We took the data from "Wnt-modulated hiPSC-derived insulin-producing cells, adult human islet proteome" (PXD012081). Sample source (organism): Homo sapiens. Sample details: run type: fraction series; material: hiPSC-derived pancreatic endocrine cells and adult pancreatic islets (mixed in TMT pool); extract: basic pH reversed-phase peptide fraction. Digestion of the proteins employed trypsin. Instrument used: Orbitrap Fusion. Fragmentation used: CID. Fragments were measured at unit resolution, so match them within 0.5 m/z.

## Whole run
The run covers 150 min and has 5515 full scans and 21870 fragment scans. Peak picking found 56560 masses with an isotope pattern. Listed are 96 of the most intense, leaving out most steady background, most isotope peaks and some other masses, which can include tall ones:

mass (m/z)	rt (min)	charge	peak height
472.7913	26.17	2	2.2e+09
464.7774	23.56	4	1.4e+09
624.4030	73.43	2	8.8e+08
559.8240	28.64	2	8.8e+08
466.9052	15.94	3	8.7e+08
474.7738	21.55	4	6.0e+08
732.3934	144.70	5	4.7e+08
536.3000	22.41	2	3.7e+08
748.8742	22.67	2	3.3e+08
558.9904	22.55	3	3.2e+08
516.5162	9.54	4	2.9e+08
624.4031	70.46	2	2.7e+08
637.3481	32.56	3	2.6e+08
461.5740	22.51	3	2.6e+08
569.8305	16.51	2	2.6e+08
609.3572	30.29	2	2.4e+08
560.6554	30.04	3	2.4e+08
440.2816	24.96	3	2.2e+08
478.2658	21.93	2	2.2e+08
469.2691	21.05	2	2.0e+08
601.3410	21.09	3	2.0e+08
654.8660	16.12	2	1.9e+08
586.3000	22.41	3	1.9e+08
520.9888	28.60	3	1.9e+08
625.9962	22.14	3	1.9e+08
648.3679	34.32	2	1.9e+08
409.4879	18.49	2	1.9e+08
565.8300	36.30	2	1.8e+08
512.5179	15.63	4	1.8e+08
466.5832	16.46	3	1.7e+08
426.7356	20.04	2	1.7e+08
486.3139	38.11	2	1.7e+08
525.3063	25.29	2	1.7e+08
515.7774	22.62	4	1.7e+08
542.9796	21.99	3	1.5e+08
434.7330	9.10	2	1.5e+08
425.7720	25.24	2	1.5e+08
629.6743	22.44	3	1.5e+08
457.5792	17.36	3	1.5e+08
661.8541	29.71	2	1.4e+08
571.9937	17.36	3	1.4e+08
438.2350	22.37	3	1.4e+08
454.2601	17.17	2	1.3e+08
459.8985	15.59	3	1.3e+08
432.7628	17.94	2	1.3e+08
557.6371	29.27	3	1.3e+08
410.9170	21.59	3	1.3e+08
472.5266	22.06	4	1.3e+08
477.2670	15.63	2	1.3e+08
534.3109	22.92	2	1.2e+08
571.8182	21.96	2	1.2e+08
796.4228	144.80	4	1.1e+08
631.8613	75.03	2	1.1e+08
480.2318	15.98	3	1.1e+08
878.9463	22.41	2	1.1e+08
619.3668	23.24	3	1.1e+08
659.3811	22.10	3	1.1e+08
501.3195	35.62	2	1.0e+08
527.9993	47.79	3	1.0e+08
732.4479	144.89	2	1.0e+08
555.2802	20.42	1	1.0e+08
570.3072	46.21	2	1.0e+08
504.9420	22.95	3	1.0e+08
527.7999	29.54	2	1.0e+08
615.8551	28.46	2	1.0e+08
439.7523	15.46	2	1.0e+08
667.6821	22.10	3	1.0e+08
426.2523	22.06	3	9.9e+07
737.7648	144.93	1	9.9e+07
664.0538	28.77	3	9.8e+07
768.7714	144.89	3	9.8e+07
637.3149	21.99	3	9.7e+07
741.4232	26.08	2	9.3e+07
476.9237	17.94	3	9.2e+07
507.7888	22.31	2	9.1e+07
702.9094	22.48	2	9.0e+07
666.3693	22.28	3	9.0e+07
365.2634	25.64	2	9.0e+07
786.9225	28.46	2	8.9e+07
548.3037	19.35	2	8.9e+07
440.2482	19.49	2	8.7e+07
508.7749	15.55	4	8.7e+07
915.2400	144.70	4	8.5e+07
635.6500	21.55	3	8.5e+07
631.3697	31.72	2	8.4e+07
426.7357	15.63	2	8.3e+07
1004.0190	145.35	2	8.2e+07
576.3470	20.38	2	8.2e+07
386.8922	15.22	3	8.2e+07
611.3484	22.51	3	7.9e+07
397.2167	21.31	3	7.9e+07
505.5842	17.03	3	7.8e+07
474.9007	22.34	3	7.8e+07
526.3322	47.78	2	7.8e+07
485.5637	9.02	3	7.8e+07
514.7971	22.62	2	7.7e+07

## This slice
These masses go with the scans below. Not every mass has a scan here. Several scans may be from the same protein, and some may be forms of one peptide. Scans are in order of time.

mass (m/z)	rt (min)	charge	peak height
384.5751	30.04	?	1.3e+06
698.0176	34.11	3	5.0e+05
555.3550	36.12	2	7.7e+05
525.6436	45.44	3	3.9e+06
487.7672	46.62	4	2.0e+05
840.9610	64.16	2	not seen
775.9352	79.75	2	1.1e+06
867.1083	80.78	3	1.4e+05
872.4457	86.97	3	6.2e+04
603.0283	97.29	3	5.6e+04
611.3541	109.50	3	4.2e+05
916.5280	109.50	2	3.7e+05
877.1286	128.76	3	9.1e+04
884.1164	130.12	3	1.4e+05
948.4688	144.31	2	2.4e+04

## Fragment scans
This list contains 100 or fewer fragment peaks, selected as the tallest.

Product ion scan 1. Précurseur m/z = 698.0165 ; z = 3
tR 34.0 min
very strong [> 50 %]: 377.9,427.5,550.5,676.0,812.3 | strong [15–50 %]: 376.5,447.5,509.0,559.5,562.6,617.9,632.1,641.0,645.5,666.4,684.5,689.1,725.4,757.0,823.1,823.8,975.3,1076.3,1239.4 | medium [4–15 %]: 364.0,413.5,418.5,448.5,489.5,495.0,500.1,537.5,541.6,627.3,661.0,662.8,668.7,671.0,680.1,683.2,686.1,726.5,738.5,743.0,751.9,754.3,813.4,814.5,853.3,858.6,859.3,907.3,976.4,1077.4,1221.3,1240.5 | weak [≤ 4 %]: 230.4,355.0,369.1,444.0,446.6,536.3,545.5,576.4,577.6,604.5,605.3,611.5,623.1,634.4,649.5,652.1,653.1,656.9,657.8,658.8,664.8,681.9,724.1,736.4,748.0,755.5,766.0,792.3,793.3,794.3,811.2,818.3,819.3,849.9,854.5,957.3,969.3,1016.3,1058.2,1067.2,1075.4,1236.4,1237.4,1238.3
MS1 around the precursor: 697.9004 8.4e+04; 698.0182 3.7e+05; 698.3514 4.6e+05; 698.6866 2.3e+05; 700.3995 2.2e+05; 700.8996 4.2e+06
First choice: (+229.16)-GASGDHVYTYSYDAK(+229.16)
Chance of being right: 99%
Other candidates: nothing close
Source protein: GPI ethanolamine phosphate transferase 1 (PIGN, O95427)
Assigned peaks:
* 447.5 = y2
* 562.6 = y3
* 725.4 = y4
* 812.3 = y5
* 975.3 = y6
* 1076.3 = y7
* 1239.4 = y8
* 738.5 = y10++
* 754.3 = b6
* 377.9 = b6++
* 853.3 = b7
* 427.5 = b7++
* 509.0 = b8++
* 559.5 = b9++
* 641.0 = b10++
* 684.5 = b11++
* 766.0 = b12++
* 823.8 = b13++
* 794.3 = y5-H2O
* 757.0 = b12-H2O++
* 448.5 = y2 M+1
* 726.5 = y4 M+1
* 755.5 = b6 M+1
* 813.4 = y5 M+1
* 854.5 = b7 M+1
* 976.4 = y6 M+1
* 1077.4 = y7 M+1
* 1240.5 = y8 M+1

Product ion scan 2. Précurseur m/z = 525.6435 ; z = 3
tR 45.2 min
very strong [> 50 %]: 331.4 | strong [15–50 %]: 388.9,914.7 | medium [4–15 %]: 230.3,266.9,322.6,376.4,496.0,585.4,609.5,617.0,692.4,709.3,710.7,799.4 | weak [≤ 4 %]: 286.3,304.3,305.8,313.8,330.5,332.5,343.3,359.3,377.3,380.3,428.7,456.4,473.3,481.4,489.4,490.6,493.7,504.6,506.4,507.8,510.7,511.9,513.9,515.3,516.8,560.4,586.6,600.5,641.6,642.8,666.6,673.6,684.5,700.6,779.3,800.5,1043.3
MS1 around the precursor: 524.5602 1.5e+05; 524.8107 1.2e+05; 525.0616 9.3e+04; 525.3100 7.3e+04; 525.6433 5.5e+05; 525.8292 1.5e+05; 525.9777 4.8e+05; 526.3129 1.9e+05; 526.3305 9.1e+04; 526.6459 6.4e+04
First choice: (+229.16)-LIEVDDERK(+229.16)
Chance of being right: 99%
Other candidates: nothing close
Source protein: Small ribosomal subunit protein eS6 (RPS6, P62753)
Assigned peaks:
* 376.4 = y1
* 266.9 = y2++
* 388.9 = y4++
* 496.0 = y6++
* 617.0 = y8++
* 456.4 = b2
* 585.4 = b3
* 684.5 = b4
* 799.4 = b5
* 914.7 = b6
* 600.5 = b8++
* 359.3 = y1-NH3
* 377.3 = y1 M+1
* 586.6 = b3 M+1
* 800.5 = b5 M+1

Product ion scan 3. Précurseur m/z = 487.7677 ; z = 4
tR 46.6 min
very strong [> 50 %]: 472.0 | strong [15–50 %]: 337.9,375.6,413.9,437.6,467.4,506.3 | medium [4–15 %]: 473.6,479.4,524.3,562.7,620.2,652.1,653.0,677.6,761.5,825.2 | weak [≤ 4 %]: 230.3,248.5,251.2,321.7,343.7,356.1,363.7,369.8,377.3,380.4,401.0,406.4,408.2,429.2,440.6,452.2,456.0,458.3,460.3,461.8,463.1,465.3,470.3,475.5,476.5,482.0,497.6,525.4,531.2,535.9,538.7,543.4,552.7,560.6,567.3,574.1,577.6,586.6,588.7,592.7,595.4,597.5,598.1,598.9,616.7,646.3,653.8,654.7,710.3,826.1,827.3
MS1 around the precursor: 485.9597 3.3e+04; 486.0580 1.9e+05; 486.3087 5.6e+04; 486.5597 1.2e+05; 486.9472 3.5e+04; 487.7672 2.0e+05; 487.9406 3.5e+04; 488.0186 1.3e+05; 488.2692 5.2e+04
First choice: (+229.16)-M(+15.99)FADDLHNLNK(+229.16)R
Chance of being right: 99%
Other candidates: nothing close
Source protein: Large ribosomal subunit protein mL51 (MRPL51, Q4U2R6)
Assigned peaks:
* 380.4 = y4++
* 437.6 = y5++
* 337.9 = y6+++
* 375.6 = y7+++
* 413.9 = y8+++
* 677.6 = y9++
* 377.3 = b1
* 524.3 = b2
* 710.3 = b4
* 825.2 = b5
* 567.3 = a3
* 506.3 = b2-H2O or y6++
* 525.4 = b2 M+1
* 826.1 = b5 M+1

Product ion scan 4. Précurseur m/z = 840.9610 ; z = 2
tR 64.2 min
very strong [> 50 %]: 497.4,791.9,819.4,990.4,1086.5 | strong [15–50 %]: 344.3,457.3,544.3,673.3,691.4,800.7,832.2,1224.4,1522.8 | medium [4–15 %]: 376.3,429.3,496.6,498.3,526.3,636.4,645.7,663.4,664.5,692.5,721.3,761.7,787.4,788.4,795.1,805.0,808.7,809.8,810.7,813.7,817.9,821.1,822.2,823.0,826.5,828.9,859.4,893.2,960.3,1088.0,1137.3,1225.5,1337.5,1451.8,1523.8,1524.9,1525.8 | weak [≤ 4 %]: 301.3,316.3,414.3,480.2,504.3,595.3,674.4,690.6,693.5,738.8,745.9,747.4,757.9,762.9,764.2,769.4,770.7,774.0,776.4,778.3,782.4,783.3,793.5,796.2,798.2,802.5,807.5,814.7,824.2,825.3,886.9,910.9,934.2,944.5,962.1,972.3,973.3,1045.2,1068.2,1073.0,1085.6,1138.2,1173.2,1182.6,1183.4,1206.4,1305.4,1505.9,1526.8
First choice: (+229.16)-NISFPATGC(+57.02)QK(+229.16)
Chance of being right: 99%
Other candidates: nothing close
Source protein: Small ribosomal subunit protein eS6 (RPS6, P62753)
Assigned peaks:
* 376.3 = y1
* 504.3 = y2
* 721.3 = y4
* 822.2 = y5
* 893.2 = y6
* 990.4 = y7
* 1137.3 = y8
* 1224.4 = y9
* 1337.5 = y10
* 344.3 = b1
* 457.3 = b2
* 544.3 = b3
* 691.4 = b4
* 859.4 = b6
* 1305.4 = b10
* 526.3 = b3-H2O
* 673.3 = b4-H2O
* 429.3 = a2
* 663.4 = a4
* 832.2 = precursor-H2O++
* 692.5 = b4 M+1
* 1138.2 = y8 M+1
* 1225.5 = y9 M+1

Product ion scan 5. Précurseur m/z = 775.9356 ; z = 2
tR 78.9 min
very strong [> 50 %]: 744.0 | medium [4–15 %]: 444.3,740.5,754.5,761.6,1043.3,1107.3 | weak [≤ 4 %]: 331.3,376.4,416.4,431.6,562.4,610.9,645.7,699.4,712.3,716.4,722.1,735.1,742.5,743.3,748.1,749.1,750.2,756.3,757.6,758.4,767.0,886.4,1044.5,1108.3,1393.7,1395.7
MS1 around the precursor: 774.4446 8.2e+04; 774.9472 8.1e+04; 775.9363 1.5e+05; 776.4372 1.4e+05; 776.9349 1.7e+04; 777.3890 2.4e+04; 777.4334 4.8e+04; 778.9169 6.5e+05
First choice: (+229.16)-TLPTEAM(+15.99)WK(+229.16)
Chance of being right: 90%
Other candidates: nothing close
Source protein: U3 small nucleolar RNA-associated protein 6 homolog (UTP6, Q9NYH9)
Assigned peaks:
* 562.4 = y2
* 331.3 = b1
* 444.3 = b2
* 754.5 = b5-NH3
* 767.0 = precursor-H2O++

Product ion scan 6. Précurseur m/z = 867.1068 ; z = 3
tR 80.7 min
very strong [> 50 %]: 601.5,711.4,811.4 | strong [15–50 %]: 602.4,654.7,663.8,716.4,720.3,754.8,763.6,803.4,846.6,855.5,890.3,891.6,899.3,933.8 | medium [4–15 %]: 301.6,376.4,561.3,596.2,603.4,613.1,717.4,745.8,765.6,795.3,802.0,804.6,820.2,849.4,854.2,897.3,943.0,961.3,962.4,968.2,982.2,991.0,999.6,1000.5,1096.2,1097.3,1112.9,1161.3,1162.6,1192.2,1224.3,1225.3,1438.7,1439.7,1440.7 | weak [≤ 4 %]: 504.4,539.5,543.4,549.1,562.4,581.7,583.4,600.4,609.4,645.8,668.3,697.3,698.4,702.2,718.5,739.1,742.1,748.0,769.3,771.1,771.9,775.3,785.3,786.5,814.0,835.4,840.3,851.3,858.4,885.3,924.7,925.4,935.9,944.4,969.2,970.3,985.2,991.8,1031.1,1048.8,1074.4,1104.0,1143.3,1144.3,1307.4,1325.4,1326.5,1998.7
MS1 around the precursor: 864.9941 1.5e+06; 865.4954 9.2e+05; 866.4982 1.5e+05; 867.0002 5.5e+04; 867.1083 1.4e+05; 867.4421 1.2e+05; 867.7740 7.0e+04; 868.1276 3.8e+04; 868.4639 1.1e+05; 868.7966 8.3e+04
First choice: (+229.16)-SYEC(+57.02)QAQQTISLASSDPQK(+229.16)
Chance of being right: 99%
Other candidates: nothing close
Source protein: Lysosome-associated membrane glycoprotein 5 (LAMP5, Q9UJQ1)
Assigned peaks:
* 601.5 = y3
* 716.4 = y4
* 803.4 = y5
* 890.3 = y6
* 961.3 = y7
* 1074.4 = y8
* 609.4 = b3
* 769.3 = b4
* 897.3 = b5
* 1096.2 = b7
* 1325.4 = b9
* 663.8 = b9++
* 1438.7 = b10
* 720.3 = b10++
* 763.6 = b11++
* 820.2 = b12++
* 855.5 = b13++
* 899.3 = b14++
* 944.4 = y7-NH3
* 654.7 = b9-H2O++
* 846.6 = b13-H2O++
* 933.8 = b15-H2O++
* 991.0 = b16-H2O++
* 602.4 = y3 M+1
* 717.4 = y4 M+1
* 962.4 = y7 M+1
* 1097.3 = b7 M+1
* 1326.5 = b9 M+1
* 1439.7 = b10 M+1

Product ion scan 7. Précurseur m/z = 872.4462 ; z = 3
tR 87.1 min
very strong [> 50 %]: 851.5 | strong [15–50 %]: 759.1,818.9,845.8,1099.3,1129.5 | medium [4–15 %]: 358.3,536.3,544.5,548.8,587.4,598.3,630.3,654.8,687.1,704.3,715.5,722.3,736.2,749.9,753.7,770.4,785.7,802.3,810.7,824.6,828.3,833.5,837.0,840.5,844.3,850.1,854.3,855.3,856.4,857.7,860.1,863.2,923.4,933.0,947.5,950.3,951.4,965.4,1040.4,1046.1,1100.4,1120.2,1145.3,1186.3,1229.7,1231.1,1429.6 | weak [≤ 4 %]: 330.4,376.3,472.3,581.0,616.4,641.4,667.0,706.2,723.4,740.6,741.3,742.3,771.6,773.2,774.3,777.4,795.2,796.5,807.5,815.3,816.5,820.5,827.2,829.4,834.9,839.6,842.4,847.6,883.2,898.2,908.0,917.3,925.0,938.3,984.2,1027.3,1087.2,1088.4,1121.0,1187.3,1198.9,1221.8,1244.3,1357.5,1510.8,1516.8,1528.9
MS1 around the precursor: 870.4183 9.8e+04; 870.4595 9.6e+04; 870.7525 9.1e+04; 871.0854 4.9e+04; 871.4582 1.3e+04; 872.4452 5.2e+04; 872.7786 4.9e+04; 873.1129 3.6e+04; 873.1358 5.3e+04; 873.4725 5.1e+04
First choice: (+229.16)-QPSVETLDSPTGSHVEWC(+57.02)K(+229.16)
Chance of being right: 99%
Other candidates: nothing close
Source protein: Phosphatidylinositol-3-phosphate phosphatase MTMR1 (MTMR1, Q13613)
Assigned peaks:
* 536.3 = y2
* 722.3 = y3
* 851.5 = y4
* 950.3 = y5
* 1429.6 = y10
* 715.5 = y10++
* 759.1 = y11++
* 816.5 = y12++
* 923.4 = y14++
* 1129.5 = y18++
* 770.4 = b5
* 1099.3 = b8
* 1186.3 = b9
* 833.5 = b14++
* 947.5 = b16++
* 854.3 = b6-NH3
* 824.6 = b14-H2O++
* 723.4 = y3 M+1
* 855.3 = b6-NH3 M+1
* 951.4 = y5 M+1
* 1100.4 = b8 M+1
* 1187.3 = b9 M+1

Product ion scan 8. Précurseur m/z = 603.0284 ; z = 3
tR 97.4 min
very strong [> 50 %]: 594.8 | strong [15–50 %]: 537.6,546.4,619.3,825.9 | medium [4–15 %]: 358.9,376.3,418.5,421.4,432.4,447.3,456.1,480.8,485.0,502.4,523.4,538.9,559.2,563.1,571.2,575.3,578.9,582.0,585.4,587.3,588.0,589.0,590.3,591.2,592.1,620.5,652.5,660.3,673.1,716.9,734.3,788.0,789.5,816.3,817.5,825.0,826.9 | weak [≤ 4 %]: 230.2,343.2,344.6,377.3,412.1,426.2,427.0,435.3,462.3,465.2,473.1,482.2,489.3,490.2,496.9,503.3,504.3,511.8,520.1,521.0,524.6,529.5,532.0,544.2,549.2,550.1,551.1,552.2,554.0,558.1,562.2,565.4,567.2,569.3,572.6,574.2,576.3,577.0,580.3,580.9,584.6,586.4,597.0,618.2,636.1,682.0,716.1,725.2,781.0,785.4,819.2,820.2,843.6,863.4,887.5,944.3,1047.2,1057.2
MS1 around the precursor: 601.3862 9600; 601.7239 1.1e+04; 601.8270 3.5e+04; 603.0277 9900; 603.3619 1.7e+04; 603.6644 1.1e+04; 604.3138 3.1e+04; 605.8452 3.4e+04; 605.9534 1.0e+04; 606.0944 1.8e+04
First choice: (+229.16)-EK(+229.16)FPIN(+0.98)GWK(+229.16)
Chance of being right: 98%
Other candidates: nothing close
Source protein: Phosphatidylinositol-3-phosphate phosphatase MTMR1 (MTMR1, Q13613)
Assigned peaks:
* 376.3 = y1
* 619.3 = y3
* 734.3 = y4
* 546.4 = y7++
* 432.4 = b3++
* 537.6 = b5++
* 594.8 = b6++
* 377.3 = y1 M+1
* 620.5 = y3 M+1

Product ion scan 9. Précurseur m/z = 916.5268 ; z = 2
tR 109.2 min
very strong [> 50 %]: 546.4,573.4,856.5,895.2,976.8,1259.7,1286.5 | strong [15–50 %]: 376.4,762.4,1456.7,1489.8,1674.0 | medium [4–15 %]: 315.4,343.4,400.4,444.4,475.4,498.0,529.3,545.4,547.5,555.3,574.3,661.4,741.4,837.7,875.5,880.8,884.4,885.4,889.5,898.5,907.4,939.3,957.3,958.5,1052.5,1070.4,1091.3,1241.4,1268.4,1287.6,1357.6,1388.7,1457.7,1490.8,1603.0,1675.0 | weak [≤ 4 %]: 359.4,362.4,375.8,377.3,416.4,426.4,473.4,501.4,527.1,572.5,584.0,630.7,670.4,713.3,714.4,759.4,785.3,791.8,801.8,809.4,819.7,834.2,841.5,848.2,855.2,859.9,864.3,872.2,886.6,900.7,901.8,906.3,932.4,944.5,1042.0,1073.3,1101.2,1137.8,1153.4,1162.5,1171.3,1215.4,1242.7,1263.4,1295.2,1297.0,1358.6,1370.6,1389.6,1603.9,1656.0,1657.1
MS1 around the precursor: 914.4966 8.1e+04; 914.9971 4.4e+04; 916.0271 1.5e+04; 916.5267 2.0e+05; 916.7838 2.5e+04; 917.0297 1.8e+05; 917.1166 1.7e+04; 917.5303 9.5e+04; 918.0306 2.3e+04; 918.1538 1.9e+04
First choice: (+229.16)-LTEPADTITDAVK(+229.16)
Chance of being right: 99%
Other candidates: nothing close
Source protein: Kallikrein-1 (KLK1, P06870)
Assigned peaks:
* 376.4 = y1
* 475.4 = y2
* 546.4 = y3
* 661.4 = y4
* 762.4 = y5
* 875.5 = y6
* 976.8 = y7
* 1162.5 = y9
* 1259.7 = y10
* 1388.7 = y11
* 1489.8 = y12
* 343.4 = b1
* 444.4 = b2
* 573.4 = b3
* 670.4 = b4
* 741.4 = b5
* 856.5 = b6
* 1286.5 = b10
* 1357.6 = b11
* 1456.7 = b12
* 529.3 = y3-NH3
* 958.5 = y7-H2O
* 1242.7 = y10-NH3
* 426.4 = b2-H2O
* 555.3 = b3-H2O
* 1052.5 = b8-H2O
* 315.4 = a1
* 545.4 = a3
* 907.4 = precursor-H2O++
* 377.3 = y1 M+1
* 547.5 = y3 M+1
* 574.3 = b3 M+1
* 1287.6 = b10 M+1
* 1358.6 = b11 M+1
* 1389.6 = y11 M+1
* 1457.7 = b12 M+1
* 1490.8 = y12 M+1

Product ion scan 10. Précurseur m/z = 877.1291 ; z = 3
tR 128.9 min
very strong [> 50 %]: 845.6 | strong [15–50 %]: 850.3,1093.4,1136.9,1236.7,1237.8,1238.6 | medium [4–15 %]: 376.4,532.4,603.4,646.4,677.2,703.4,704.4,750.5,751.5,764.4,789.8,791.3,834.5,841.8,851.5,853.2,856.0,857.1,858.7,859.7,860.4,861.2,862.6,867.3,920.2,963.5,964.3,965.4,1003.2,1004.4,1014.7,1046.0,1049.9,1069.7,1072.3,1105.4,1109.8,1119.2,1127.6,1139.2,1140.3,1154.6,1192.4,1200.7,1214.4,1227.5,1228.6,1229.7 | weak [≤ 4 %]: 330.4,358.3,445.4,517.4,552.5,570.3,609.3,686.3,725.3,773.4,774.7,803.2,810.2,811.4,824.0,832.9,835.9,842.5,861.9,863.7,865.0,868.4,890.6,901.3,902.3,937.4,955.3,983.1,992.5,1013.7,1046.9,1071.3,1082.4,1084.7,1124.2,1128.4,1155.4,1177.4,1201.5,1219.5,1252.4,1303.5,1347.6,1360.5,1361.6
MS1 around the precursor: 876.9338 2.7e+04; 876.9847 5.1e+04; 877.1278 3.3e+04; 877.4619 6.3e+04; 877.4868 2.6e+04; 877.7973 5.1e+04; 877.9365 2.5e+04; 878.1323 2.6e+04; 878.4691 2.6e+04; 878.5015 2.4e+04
First choice: none found

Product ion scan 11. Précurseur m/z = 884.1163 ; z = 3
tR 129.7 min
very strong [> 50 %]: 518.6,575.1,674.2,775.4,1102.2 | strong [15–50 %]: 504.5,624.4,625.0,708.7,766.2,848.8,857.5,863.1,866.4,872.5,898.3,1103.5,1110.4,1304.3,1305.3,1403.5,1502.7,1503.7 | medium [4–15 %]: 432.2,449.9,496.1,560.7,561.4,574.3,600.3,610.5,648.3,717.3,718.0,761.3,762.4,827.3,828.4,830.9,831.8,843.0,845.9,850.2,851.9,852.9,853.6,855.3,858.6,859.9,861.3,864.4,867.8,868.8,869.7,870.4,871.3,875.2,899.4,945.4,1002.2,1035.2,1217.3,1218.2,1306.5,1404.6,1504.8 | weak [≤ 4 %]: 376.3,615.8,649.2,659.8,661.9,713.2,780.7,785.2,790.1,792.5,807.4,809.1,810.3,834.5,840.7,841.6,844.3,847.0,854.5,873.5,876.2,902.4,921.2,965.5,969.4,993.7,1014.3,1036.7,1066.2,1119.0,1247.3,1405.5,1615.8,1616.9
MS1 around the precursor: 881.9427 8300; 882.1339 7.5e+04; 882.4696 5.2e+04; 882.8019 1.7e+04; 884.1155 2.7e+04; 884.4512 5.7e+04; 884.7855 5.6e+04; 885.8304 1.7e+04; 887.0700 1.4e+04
First choice: (+229.16)-LQELNAHIVVSDPEDITDC(+57.02)PR
Chance of being right: 99%
Other candidates: nothing close
Source protein: Serine/threonine-protein kinase N2 (PKN2, Q16513)
Assigned peaks:
* 648.3 = y5
* 761.3 = y6
* 1102.2 = y9
* 1217.3 = y10
* 1304.3 = y11
* 1403.5 = y12
* 1502.7 = y13
* 969.4 = y17++
* 713.2 = b4
* 827.3 = b5
* 898.3 = b6
* 518.6 = b7++
* 575.1 = b8++
* 624.4 = b9++
* 674.2 = b10++
* 717.3 = b11++
* 775.4 = b12++
* 945.4 = b15++
* 1002.2 = b16++
* 1110.4 = b18++
* 810.3 = b5-NH3
* 708.7 = b11-NH3++ or b11-H2O++
* 766.2 = b12-NH3++ or b12-H2O++
* 649.2 = y5 M+1
* 762.4 = y6 M+1
* 828.4 = b5 M+1
* 899.4 = b6 M+1
* 1218.2 = y10 M+1
* 1305.3 = y11 M+1
* 1404.6 = y12 M+1
* 1503.7 = y13 M+1

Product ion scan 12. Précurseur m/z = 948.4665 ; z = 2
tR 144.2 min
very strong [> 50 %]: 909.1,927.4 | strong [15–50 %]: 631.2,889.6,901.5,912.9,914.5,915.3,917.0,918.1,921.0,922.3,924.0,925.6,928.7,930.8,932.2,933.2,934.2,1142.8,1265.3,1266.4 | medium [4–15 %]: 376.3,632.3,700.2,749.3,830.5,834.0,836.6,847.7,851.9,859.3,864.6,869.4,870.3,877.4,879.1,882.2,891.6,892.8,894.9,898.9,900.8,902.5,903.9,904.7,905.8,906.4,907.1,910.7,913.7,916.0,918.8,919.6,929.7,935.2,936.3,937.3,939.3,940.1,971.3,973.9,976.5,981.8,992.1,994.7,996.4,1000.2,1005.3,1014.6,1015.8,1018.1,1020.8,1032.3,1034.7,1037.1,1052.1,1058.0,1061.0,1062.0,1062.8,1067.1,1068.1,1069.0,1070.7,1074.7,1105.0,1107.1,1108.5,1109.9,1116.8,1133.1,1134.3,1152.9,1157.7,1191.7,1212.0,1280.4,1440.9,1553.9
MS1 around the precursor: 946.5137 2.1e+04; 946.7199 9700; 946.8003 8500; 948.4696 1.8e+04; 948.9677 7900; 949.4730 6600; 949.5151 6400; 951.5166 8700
First choice: none found

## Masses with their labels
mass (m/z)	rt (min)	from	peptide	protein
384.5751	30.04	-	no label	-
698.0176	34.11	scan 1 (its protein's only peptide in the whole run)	(+229.16)-GASGDHVYTYSYDAK(+229.16)	PIGN (rests on one peptide)
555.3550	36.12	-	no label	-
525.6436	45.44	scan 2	(+229.16)-LIEVDDERK(+229.16)	RPS6
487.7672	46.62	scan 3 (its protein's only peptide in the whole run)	(+229.16)-M(+15.99)FADDLHNLNK(+229.16)R	MRPL51 (rests on one peptide)
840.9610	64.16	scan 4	(+229.16)-NISFPATGC(+57.02)QK(+229.16)	RPS6
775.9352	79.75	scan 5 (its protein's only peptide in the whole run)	(+229.16)-TLPTEAM(+15.99)WK(+229.16)	UTP6 (rests on one peptide)
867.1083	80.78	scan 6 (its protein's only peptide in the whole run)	(+229.16)-SYEC(+57.02)QAQQTISLASSDPQK(+229.16)	LAMP5 (rests on one peptide)
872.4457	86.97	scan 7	(+229.16)-QPSVETLDSPTGSHVEWC(+57.02)K(+229.16)	MTMR1
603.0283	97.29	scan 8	(+229.16)-EK(+229.16)FPIN(+0.98)GWK(+229.16)	MTMR1
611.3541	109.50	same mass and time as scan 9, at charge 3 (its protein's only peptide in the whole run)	(+229.16)-LTEPADTITDAVK(+229.16)	KLK1 (rests on one peptide)
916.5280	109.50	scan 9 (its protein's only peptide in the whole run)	(+229.16)-LTEPADTITDAVK(+229.16)	KLK1 (rests on one peptide)
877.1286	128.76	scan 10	no label	-
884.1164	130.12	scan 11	(+229.16)-LQELNAHIVVSDPEDITDC(+57.02)PR	PKN2
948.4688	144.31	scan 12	no label	-

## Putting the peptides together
- Scans 2 and 4: 2 peptides of Small ribosomal subunit protein eS6 (RPS6, P62753). These scans cover residues 4-23 of its 249 residues.
- Scans 7 and 8: 2 peptides of Phosphatidylinositol-3-phosphate phosphatase MTMR1 (MTMR1, Q13613). These scans cover residues 41-59 and 220-228 of its 665 residues.